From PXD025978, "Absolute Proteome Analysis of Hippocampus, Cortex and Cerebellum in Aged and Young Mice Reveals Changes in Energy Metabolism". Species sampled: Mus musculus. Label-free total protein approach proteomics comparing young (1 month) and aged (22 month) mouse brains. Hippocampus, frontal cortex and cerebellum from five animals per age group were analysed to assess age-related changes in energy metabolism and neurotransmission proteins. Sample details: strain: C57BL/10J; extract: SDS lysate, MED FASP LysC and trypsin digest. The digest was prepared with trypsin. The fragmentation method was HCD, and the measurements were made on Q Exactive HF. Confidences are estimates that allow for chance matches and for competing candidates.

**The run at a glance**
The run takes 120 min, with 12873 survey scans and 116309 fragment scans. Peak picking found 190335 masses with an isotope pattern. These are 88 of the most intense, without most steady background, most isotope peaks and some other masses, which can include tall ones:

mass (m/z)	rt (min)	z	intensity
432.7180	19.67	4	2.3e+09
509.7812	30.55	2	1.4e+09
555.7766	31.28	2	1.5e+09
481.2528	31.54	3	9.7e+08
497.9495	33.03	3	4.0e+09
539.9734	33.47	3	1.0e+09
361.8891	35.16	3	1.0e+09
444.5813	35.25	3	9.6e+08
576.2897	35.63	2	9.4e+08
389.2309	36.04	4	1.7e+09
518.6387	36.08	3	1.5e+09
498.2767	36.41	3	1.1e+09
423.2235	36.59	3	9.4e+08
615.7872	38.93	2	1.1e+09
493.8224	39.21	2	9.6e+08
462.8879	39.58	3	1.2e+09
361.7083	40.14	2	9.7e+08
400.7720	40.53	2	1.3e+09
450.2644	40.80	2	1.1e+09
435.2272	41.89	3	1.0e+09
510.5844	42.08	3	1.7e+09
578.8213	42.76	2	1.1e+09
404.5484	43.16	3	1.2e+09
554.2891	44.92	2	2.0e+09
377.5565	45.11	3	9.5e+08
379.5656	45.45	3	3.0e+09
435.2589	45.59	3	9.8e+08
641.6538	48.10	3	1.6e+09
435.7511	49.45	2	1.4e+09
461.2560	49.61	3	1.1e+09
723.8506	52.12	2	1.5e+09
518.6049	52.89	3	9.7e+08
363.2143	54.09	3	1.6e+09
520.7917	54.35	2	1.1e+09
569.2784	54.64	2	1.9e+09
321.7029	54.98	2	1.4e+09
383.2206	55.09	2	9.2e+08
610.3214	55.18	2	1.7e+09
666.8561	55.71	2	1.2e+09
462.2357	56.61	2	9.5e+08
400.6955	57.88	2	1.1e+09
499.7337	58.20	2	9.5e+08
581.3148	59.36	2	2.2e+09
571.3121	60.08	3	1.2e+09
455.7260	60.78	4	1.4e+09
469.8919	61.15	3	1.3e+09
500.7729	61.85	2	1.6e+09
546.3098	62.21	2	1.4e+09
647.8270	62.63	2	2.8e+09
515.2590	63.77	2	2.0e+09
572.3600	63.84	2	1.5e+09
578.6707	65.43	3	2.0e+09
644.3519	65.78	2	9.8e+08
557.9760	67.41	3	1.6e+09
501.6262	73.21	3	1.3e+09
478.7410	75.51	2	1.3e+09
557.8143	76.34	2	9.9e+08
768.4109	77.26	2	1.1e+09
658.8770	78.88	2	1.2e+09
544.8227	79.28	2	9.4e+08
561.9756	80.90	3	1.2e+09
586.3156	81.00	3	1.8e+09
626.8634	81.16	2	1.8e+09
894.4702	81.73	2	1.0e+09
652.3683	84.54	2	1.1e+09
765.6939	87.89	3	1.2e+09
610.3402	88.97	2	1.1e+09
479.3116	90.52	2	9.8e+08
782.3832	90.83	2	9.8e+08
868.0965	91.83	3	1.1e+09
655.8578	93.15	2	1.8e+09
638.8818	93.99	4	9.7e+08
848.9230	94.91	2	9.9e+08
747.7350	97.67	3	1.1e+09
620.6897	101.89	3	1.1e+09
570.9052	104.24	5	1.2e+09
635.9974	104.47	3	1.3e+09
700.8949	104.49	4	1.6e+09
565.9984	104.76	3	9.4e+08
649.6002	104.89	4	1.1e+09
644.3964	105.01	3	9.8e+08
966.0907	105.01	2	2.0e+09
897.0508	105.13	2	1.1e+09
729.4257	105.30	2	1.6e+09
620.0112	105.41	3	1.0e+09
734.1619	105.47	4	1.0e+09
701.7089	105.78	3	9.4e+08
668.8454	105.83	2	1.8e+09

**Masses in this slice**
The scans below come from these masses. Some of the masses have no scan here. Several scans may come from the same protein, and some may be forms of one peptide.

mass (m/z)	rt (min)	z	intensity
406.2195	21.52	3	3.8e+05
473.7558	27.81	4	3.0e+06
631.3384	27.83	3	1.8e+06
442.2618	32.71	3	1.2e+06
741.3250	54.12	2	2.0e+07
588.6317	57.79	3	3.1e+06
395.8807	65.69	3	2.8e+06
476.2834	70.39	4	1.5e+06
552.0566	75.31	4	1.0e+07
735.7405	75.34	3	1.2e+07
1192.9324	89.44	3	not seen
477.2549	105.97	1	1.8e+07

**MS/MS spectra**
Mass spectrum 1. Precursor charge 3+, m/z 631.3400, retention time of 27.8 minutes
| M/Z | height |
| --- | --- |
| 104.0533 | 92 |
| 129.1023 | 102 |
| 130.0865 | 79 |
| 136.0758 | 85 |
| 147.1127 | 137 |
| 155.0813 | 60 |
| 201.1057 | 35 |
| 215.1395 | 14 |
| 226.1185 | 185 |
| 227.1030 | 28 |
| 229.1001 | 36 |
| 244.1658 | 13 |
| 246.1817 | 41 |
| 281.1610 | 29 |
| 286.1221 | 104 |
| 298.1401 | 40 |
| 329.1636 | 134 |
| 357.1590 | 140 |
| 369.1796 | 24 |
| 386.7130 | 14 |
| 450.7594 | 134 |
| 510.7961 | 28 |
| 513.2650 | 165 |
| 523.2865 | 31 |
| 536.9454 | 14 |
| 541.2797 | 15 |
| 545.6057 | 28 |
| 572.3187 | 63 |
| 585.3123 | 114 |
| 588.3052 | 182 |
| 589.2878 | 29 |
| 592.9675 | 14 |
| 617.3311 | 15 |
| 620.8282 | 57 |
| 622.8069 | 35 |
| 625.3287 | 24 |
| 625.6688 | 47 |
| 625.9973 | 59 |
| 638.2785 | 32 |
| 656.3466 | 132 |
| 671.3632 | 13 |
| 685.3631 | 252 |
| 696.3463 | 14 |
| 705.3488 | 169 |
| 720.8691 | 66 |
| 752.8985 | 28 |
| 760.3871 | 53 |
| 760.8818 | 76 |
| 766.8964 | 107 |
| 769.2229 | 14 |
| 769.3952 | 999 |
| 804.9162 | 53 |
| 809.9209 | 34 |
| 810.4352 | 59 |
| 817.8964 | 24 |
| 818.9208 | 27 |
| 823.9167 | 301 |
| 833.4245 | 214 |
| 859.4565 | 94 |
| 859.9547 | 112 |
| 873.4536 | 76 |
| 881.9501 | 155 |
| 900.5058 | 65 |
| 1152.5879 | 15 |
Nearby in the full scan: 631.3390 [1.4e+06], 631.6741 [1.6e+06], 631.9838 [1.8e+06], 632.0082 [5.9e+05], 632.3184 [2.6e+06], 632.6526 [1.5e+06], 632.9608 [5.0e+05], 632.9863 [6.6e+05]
Interpreted peaks:
m/z 823.9167: b15²⁺
m/z 685.3631: b13²⁺
m/z 147.1127: y1
m/z 766.8964: b14²⁺
m/z 129.1023: y1-H2O
m/z 136.0758: immonium Y
m/z 130.0865: y1-NH3
m/z 873.4536: b16²⁺
m/z 572.3187: b11²⁺
m/z 625.9973: p-NH3³⁺ 13C
m/z 625.6688: p-NH3³⁺
m/z 246.1817: y2
m/z 809.9209: y15-H2O²⁺
m/z 523.2865: y4
m/z 818.9208: y15²⁺
m/z 625.3287: p-H2O³⁺
Leading candidate: VRSAVQRGTSTPEYNVK
P(correct): 0.90

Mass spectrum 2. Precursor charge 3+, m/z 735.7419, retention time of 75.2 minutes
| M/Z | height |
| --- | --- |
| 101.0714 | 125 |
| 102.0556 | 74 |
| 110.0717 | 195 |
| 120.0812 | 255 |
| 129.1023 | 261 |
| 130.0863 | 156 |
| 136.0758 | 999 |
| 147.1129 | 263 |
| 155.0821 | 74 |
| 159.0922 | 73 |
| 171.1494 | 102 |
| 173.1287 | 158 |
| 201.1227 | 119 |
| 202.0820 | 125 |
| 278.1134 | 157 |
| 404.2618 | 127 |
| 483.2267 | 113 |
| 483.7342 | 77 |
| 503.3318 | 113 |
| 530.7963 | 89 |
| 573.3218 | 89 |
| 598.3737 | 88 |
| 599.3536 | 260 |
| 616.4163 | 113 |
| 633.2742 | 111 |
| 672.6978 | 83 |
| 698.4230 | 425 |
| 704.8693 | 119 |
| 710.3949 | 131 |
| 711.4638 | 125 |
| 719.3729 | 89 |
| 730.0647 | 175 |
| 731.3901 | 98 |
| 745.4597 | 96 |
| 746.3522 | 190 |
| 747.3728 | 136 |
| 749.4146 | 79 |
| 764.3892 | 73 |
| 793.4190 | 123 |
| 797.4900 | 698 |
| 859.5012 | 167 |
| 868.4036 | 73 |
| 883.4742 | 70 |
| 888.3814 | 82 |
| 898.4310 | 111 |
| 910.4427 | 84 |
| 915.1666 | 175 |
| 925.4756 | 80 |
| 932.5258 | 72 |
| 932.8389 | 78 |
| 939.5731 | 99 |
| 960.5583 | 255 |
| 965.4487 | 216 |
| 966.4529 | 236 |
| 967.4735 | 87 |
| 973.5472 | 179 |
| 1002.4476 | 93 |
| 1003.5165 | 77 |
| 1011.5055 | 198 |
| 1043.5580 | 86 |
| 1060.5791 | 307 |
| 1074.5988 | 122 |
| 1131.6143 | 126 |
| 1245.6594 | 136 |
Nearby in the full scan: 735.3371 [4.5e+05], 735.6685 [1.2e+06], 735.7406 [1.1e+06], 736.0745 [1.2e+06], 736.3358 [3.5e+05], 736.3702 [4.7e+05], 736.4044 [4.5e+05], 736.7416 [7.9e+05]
Interpreted peaks:
m/z 136.0758: immonium Y
m/z 797.4900: b7
m/z 698.4230: b6
m/z 1060.5791: y9
m/z 147.1129: y1
m/z 129.1023: y1-H2O
m/z 599.3536: b5
m/z 960.5583: b8
m/z 973.5472: y8
m/z 730.0647: p-NH3³⁺
m/z 859.5012: y7
m/z 278.1134: internal-YN
m/z 130.0863: y1-NH3
m/z 1245.6594: y11
m/z 404.2618: y3
m/z 1131.6143: y10
m/z 202.0820: internal-SN
m/z 1074.5988: b9
m/z 704.8693: y12²⁺
m/z 616.4163: y5
m/z 503.3318: y4
m/z 745.4597: y6
m/z 573.3218: b10²⁺
m/z 530.7963: y9²⁺
m/z 1043.5580: y9-NH3
m/z 102.0556: immonium E
Leading candidate: TRIIDVVYNASNNELVRTK
P(correct): 0.99

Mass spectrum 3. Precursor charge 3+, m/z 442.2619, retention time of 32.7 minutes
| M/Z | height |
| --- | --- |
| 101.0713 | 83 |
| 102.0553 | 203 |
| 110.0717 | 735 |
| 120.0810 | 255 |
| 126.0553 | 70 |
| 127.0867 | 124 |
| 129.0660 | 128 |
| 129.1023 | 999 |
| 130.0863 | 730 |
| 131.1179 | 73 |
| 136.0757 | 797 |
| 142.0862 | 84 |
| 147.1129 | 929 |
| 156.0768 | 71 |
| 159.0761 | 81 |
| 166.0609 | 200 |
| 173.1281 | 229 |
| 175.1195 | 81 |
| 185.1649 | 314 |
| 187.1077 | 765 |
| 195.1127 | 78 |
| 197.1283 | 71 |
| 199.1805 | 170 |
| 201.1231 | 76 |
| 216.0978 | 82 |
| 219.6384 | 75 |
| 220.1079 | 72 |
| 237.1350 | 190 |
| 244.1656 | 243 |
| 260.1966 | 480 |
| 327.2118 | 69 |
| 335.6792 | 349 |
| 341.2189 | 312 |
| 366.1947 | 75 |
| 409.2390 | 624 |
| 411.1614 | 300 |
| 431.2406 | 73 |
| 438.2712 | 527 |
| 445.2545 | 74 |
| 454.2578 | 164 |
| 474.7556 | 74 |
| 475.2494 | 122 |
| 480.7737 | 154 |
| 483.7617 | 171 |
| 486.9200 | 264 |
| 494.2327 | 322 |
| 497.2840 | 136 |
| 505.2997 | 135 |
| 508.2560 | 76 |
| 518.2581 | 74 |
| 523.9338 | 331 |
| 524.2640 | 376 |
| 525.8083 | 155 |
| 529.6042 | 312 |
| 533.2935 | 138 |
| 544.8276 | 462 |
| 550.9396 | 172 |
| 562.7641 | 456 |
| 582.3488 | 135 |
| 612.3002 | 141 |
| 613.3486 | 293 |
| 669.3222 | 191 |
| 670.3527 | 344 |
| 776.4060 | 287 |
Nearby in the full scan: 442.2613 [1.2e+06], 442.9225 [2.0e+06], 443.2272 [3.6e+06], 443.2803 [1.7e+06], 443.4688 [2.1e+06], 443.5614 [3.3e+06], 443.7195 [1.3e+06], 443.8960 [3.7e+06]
Interpreted peaks:
m/z 129.1023: y1-H2O
m/z 147.1129: y1
m/z 110.0717: immonium H
m/z 130.0863: y1-NH3
m/z 409.2390: y12³⁺
m/z 260.1966: y2
m/z 544.8276: y11²⁺
m/z 341.2189: internal-GGLI
m/z 613.3486: y12²⁺
m/z 237.1350: b2
m/z 454.2578: b9²⁺
m/z 480.7737: b10-H2O²⁺
m/z 533.2935: b11²⁺
m/z 505.2997: y5
m/z 201.1231: y4-NH3²⁺
m/z 445.2545: b9-H2O²⁺
Leading candidate: VHSRGGLISASIK
P(correct): 0.99

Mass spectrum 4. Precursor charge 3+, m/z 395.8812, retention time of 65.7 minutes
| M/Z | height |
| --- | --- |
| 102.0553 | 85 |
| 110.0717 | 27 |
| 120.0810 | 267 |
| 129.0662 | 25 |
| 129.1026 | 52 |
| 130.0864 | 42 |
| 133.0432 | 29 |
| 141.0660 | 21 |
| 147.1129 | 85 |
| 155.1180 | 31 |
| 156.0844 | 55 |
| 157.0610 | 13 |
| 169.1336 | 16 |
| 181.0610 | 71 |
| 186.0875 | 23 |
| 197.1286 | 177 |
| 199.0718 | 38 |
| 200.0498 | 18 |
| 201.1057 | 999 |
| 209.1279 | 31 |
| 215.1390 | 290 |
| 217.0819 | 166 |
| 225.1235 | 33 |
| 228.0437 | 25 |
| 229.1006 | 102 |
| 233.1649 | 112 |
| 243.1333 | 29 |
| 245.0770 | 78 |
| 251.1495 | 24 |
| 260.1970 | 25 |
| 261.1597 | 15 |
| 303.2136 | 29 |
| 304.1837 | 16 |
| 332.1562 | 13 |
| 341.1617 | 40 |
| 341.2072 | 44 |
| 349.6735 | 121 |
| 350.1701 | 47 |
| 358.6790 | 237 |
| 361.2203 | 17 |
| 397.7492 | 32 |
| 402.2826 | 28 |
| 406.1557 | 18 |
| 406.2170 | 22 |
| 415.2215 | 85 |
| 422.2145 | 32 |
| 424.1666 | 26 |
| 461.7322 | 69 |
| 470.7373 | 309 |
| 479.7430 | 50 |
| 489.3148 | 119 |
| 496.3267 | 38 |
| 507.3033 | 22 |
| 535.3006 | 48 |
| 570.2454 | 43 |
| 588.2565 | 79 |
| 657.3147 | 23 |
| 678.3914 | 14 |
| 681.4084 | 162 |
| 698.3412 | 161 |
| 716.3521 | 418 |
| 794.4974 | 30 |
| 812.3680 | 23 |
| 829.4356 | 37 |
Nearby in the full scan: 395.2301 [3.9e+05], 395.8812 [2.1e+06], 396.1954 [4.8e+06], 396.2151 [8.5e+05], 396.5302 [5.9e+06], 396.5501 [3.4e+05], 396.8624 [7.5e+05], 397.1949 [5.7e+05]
Interpreted peaks:
m/z 120.0810: immonium F
m/z 217.0819: a2
m/z 681.4084: y6
m/z 102.0553: immonium E
m/z 147.1129: y1
m/z 245.0770: b2
m/z 129.1026: y1-H2O
m/z 341.2072: y6²⁺
m/z 130.0864: y1-NH3
m/z 496.3267: y4
m/z 397.7492: y7²⁺
m/z 794.4974: y7
m/z 110.0717: immonium H
m/z 260.1970: y2
m/z 304.1837: y5-NH3²⁺
Leading candidate: DEFLGQVHLK
P(correct): 0.99

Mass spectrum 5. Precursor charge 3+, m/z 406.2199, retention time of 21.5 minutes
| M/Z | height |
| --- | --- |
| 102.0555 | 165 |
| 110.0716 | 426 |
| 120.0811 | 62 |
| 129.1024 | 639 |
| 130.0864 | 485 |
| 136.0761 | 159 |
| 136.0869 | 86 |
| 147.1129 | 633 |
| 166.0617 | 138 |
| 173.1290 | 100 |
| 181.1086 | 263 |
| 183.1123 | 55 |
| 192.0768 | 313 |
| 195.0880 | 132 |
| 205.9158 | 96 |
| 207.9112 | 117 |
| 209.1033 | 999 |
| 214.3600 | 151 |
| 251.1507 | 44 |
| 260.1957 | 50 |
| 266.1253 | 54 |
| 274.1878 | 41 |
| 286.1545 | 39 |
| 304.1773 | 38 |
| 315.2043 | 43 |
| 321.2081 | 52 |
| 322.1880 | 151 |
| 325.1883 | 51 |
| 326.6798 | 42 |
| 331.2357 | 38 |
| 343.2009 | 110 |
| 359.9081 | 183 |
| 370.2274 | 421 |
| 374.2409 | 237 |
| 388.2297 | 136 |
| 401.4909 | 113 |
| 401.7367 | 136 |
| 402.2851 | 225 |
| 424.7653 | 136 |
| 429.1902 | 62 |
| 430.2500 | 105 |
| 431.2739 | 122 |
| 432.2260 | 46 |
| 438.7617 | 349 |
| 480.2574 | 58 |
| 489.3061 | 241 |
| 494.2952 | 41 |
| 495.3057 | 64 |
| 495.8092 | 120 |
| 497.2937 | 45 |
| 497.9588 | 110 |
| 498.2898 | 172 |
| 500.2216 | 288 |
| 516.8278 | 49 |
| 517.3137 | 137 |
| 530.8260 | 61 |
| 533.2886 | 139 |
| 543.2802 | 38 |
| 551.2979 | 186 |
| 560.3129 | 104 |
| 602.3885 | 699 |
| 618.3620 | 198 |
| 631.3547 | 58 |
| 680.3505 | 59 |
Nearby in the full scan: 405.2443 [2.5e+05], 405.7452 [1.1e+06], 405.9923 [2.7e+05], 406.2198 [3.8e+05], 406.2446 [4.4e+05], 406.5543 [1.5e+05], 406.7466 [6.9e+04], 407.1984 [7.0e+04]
Interpreted peaks:
m/z 129.1024: y1-H2O
m/z 147.1129: y1
m/z 130.0864: y1-NH3
m/z 110.0716: immonium H
m/z 500.2216: b5
m/z 402.2851: y3
m/z 618.3620: y5
m/z 136.0761: immonium Y
m/z 517.3137: y4
m/z 195.0880: b2
m/z 429.1902: b4
m/z 266.1253: b3
Leading candidate: GHAYAVTDVRK
P(correct): 0.99

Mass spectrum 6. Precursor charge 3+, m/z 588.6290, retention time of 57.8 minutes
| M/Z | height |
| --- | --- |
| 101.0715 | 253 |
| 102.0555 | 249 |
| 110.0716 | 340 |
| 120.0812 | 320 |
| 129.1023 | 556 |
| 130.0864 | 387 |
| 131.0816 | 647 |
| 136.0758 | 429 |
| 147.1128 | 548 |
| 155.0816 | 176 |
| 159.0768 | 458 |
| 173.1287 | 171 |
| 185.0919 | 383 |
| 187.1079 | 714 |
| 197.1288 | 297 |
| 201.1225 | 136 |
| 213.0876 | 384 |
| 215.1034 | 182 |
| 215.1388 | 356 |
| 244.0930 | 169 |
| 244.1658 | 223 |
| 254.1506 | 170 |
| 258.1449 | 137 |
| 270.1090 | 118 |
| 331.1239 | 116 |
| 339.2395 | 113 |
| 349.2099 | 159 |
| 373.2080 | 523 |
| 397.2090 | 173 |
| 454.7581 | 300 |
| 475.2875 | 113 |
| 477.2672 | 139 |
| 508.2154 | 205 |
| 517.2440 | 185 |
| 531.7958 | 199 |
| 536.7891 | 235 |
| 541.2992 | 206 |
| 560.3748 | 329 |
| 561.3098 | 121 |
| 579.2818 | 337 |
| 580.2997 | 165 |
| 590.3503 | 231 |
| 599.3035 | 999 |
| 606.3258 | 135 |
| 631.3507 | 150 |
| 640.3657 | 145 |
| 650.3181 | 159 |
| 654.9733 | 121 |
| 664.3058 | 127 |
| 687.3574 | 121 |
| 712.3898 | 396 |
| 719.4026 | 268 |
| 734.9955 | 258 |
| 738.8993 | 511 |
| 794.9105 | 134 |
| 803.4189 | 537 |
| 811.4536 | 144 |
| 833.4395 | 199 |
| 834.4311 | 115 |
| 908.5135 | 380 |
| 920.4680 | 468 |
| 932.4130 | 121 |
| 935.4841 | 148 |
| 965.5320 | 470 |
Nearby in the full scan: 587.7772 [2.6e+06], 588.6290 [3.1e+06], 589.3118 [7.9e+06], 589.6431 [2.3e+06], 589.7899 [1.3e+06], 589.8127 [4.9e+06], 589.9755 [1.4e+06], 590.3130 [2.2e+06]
Interpreted peaks:
m/z 187.1079: a2
m/z 129.1023: y1-H2O
m/z 147.1128: y1
m/z 920.4680: y8
m/z 130.0864: y1-NH3
m/z 719.4026: y6
m/z 101.0715: immonium Q
m/z 102.0555: immonium E
m/z 590.3503: y5
m/z 833.4395: y7
m/z 215.1034: b2
m/z 349.2099: y3
m/z 477.2672: y4
Leading candidate: DVQDSVTVSNEIQTTK
P(correct): 0.99
Apparently also in the isolation window: DPGPVIPEPEK, 2+, precursor 589.31. Ions: b2 213.0876, b3 270.1090, y3 373.2080, y5 599.3035, y6 712.3898, y7 811.4536, y8 908.5135, y9 965.5320

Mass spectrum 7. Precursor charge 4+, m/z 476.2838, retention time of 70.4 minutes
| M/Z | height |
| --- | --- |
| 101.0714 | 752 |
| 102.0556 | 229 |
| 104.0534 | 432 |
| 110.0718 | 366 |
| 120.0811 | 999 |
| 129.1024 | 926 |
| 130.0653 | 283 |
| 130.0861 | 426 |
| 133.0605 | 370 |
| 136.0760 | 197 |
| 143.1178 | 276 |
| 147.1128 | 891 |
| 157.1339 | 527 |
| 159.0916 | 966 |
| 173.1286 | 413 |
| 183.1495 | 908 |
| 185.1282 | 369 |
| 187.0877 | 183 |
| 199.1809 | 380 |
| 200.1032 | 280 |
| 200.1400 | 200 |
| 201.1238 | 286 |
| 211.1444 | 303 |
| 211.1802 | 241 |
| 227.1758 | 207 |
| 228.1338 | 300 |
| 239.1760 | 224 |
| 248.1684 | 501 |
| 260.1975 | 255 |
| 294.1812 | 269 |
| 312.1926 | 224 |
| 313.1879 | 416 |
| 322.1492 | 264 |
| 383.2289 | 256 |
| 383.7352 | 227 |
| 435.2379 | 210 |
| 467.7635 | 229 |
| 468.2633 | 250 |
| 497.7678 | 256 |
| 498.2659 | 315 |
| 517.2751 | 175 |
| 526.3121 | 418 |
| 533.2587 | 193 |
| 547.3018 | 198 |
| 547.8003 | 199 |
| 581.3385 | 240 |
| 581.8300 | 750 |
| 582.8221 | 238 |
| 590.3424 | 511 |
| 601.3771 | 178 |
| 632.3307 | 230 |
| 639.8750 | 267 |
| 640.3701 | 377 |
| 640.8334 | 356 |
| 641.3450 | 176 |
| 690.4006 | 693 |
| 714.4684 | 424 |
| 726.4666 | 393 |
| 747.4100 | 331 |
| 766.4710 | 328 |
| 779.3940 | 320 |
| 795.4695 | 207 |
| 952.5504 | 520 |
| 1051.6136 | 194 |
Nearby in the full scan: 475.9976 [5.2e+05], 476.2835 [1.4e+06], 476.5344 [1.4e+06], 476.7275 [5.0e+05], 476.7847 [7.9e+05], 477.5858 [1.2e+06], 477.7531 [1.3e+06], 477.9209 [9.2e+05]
Interpreted peaks:
m/z 159.0916: immonium W
m/z 129.1024: y1-H2O
m/z 147.1128: y1
m/z 101.0714: immonium Q
m/z 581.8300: y9-NH3²⁺
m/z 690.4006: y11²⁺
m/z 157.1339: a2
m/z 952.5504: y7
m/z 590.3424: y9²⁺
m/z 130.0861: y1-NH3
m/z 526.3121: y8²⁺
m/z 313.1879: b3
m/z 185.1282: b2
m/z 110.0718: immonium H
m/z 766.4710: y6
m/z 294.1812: internal-PIT-H2O
m/z 639.8750: y10²⁺
m/z 260.1975: y2
m/z 468.2633: y7-NH3²⁺
m/z 383.7352: y6²⁺
m/z 312.1926: internal-PIT
m/z 795.4695: y13²⁺
m/z 1051.6136: y8
Leading candidate: LAQPITVQVWNHRVLK
P(correct): 0.99

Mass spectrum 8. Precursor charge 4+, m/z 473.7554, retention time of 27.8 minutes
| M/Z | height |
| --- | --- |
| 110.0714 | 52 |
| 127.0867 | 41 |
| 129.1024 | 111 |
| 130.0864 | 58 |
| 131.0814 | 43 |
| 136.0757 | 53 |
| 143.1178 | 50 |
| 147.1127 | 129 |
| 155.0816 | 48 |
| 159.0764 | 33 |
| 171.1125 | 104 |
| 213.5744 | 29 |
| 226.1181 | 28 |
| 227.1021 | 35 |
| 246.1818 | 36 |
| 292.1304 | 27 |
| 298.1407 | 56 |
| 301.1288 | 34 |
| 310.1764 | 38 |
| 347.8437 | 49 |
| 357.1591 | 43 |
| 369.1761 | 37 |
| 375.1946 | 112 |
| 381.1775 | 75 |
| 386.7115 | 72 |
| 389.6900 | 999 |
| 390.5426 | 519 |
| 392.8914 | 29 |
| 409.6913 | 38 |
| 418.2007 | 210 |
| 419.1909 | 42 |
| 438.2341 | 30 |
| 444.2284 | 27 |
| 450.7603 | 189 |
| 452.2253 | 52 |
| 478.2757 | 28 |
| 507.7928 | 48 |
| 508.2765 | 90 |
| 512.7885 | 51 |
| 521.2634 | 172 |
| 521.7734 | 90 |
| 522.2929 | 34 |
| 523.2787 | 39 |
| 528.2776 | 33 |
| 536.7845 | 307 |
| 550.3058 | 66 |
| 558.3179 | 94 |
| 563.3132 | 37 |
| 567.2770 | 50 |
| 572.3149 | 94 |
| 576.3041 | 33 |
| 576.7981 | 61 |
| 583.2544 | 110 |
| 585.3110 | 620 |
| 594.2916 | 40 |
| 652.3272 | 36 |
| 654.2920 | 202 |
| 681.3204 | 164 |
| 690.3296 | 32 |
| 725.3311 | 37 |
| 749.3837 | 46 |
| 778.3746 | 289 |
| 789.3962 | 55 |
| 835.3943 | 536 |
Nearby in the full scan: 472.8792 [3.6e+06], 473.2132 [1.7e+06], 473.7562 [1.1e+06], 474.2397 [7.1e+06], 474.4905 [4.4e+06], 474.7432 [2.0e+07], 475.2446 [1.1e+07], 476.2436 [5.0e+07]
Same neutral mass as scan 1, in a different charge state and at about the same time. Shared peaks include that scan's b11²⁺, y1 and y2.
Interpreted peaks:
m/z 147.1127: y1
m/z 375.1946: y6²⁺
m/z 129.1024: y1-H2O
m/z 572.3149: b11²⁺
m/z 130.0864: y1-NH3
m/z 136.0757: immonium Y
m/z 512.7885: b10-H2O²⁺
m/z 749.3837: y6
m/z 563.3132: b11-H2O²⁺
m/z 246.1818: y2
m/z 652.3272: y5
m/z 478.2757: b9²⁺
Leading candidate: VRSAVQRGTSTPEYNVK
P(correct): 0.90
Apparently also in the isolation window: MPGAPEAAPGDGAGAGRQRK, 4+, precursor 474.24. Ions: b4 357.1591, b6 583.2544, b7 654.2920, b8 725.3311

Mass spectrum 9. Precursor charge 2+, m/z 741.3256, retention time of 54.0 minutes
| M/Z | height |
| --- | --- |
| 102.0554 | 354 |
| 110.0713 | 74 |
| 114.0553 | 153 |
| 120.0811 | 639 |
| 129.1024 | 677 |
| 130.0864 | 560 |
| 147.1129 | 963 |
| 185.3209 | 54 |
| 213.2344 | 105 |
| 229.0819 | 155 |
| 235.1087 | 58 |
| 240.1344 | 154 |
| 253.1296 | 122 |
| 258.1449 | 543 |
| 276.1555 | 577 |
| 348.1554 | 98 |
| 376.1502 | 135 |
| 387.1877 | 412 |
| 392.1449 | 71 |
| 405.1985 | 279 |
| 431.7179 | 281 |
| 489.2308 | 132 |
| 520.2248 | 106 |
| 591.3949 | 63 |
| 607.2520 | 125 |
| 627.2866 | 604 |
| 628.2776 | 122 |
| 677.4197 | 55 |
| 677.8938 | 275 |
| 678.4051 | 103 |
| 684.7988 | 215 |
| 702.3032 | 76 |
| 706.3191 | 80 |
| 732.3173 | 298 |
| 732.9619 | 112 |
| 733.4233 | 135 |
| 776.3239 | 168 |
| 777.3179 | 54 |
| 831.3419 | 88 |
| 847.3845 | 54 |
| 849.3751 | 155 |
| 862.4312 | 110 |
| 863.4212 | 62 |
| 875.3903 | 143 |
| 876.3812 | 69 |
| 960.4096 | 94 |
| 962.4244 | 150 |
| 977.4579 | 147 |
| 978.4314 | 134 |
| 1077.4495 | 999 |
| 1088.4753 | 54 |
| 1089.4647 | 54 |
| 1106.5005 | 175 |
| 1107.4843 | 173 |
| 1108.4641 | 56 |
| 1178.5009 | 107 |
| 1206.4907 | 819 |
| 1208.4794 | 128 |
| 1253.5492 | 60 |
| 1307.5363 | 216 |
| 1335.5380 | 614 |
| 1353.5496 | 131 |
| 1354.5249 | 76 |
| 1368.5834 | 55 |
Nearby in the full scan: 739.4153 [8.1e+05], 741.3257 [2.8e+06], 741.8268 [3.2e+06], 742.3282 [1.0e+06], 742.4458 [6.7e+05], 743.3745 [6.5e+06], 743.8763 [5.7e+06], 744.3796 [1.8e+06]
Interpreted peaks:
m/z 1077.4495: b9
m/z 147.1129: y1
m/z 1206.4907: b10
m/z 129.1024: y1-H2O
m/z 120.0811: immonium F
m/z 1335.5380: b11
m/z 627.2866: y10²⁺
m/z 276.1555: y2
m/z 130.0864: y1-NH3
m/z 258.1449: y2-H2O
m/z 387.1877: y3-H2O
m/z 102.0554: immonium E
m/z 732.3173: p-H2O²⁺
m/z 431.7179: y7²⁺
m/z 405.1985: y3
m/z 1307.5363: a11
m/z 684.7988: y11²⁺
m/z 1106.5005: y9
m/z 776.3239: b6
m/z 229.0819: b2
m/z 114.0553: b1
m/z 962.4244: b8
m/z 977.4579: y8
m/z 875.3903: b7
m/z 376.1502: b3
m/z 489.2308: y8²⁺
m/z 607.2520: y5
m/z 862.4312: y7
m/z 1178.5009: a10
m/z 520.2248: y4
m/z 348.1554: a3
m/z 706.3191: y6
m/z 392.1449: internal-DFE
m/z 1368.5834: y11
m/z 1089.4647: y9-NH3
m/z 1088.4753: y9-H2O
Leading candidate: [+42.0106]-ADFEDRVSDEEK
P(correct): 0.99

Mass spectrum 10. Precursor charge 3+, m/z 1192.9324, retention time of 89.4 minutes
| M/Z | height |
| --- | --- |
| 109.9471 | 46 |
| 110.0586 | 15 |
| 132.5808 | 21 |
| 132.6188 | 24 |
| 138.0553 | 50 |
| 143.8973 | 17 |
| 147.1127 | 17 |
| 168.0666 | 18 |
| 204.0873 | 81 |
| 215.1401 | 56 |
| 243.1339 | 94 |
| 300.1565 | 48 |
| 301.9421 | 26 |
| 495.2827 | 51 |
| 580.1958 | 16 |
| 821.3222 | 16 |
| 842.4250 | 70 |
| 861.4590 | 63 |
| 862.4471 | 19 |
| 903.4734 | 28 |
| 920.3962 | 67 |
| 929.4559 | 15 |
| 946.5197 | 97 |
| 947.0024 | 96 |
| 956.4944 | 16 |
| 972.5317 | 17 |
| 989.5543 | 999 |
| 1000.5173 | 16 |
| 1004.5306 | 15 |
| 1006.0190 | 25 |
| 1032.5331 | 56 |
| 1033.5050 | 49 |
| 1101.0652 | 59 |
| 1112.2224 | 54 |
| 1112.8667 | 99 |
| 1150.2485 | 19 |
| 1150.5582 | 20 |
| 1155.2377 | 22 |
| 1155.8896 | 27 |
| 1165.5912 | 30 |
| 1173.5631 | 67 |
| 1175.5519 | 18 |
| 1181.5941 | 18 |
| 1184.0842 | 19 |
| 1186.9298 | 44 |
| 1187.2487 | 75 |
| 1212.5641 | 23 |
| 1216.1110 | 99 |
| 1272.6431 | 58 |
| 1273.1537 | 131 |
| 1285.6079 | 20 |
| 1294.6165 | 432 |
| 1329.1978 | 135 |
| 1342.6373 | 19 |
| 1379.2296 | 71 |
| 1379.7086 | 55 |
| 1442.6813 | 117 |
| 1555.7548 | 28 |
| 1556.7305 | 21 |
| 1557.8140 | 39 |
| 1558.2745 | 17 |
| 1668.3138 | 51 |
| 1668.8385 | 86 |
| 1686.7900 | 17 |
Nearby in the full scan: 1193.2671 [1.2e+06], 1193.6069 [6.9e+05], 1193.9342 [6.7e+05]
Interpreted peaks:
m/z 989.5543: y8
m/z 1294.6165: b23²⁺
m/z 1329.1978: y23²⁺
m/z 1273.1537: y22²⁺ 13C
m/z 1216.1110: y21²⁺
m/z 946.5197: y16²⁺
m/z 243.1339: b2
m/z 1187.2487: p-NH3³⁺
m/z 920.3962: b8
m/z 861.4590: y14²⁺
m/z 1101.0652: y19²⁺
m/z 1272.6431: y22²⁺
m/z 215.1401: a2
m/z 1032.5331: y18²⁺
m/z 1112.2224: y29³⁺
m/z 495.2827: y8²⁺
m/z 300.1565: b3
m/z 1186.9298: p-H2O³⁺
m/z 1165.5912: y20²⁺
m/z 1155.2377: y30³⁺
m/z 1285.6079: b23-H2O²⁺
m/z 972.5317: y8-NH3
m/z 147.1127: y1
m/z 821.3222: b7
Leading candidate: IEGYDDQVLITEHGDLGNSRFLDPRNQISFK
P(correct): 0.90

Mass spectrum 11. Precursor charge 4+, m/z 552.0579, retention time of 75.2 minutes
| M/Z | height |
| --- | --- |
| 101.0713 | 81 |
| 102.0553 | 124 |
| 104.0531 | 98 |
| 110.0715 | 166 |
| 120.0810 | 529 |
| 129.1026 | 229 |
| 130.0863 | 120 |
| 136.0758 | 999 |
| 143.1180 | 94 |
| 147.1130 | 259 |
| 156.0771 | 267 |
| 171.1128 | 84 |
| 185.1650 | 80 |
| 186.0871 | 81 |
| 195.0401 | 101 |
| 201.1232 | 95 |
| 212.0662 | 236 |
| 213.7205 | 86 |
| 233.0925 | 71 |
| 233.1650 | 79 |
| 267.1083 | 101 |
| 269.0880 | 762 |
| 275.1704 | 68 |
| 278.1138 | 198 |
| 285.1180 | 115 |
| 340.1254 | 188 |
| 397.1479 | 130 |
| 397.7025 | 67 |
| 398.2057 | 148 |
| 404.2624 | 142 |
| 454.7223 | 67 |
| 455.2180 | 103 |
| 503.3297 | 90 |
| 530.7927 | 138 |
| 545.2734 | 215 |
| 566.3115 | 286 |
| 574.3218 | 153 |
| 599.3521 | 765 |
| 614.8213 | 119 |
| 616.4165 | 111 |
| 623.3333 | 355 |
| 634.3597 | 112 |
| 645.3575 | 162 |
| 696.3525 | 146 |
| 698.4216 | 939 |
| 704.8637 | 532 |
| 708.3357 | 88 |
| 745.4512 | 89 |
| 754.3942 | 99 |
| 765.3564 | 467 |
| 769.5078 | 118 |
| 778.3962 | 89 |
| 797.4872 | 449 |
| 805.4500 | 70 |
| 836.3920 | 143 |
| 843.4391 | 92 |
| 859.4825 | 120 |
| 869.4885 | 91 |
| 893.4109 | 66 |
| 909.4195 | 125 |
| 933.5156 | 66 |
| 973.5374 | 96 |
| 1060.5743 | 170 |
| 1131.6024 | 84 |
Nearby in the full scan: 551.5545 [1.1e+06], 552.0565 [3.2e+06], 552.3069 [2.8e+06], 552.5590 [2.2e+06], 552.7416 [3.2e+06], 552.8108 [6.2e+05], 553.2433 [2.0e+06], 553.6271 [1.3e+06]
Same neutral mass as scan 2, at another charge and at about the same time. The peaks in common include that scan's y4, y5, y6, y8, y9, y9²⁺, y10 and y12²⁺.
Interpreted peaks:
m/z 136.0758: immonium Y
m/z 698.4216: b6
m/z 599.3521: b5
m/z 704.8637: y12²⁺
m/z 797.4872: b7
m/z 623.3333: y11²⁺
m/z 566.3115: y10²⁺
m/z 147.1130: y1
m/z 129.1026: y1-H2O
m/z 278.1138: internal-YN
m/z 1060.5743: y9
m/z 696.3525: y12-NH3²⁺
m/z 404.2624: y3
m/z 530.7927: y9²⁺
m/z 102.0553: immonium E
m/z 130.0863: y1-NH3
m/z 614.8213: y11-NH3²⁺
m/z 616.4165: y5
m/z 754.3942: y13²⁺
m/z 973.5374: y8
m/z 843.4391: b15-NH3²⁺
m/z 503.3297: y4
m/z 745.4512: y6
m/z 1131.6024: y10
m/z 186.0871: internal-NA
Leading candidate: TRIIDVVYNASNNELVRTK
P(correct): 0.99

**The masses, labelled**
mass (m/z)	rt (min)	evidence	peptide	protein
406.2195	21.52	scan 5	GHAYAVTDVRK	Capn5
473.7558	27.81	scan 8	VRSAVQRGTSTPEYNVK	Capn5
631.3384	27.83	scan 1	VRSAVQRGTSTPEYNVK	Capn5
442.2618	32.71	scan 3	VHSRGGLISASIK	Capn5
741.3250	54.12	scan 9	[+42.0106]-ADFEDRVSDEEK	Capza1
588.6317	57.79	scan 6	DVQDSVTVSNEIQTTK	a variant or close relative of Capza1
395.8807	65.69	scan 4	DEFLGQVHLK	Capn5
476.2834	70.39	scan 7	LAQPITVQVWNHRVLK	Capn5
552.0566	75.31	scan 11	TRIIDVVYNASNNELVRTK	Rps8
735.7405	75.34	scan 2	TRIIDVVYNASNNELVRTK	Rps8
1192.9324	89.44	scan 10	IEGYDDQVLITEHGDLGNSRFLDPRNQISFK	Capza1
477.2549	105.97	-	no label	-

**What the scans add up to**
- Scans 1, 3, 4, 5, 7 and 8: 5 peptides of Calpain-5 (Capn5, O08688). These scans cover residues 221-233, 251-261, 549-565 and 573-598 of its 640 residues.
- Scans 6, 9 and 10: 3 peptides of F-actin-capping protein subunit alpha-1 (Capza1, P47753) or of its close relatives.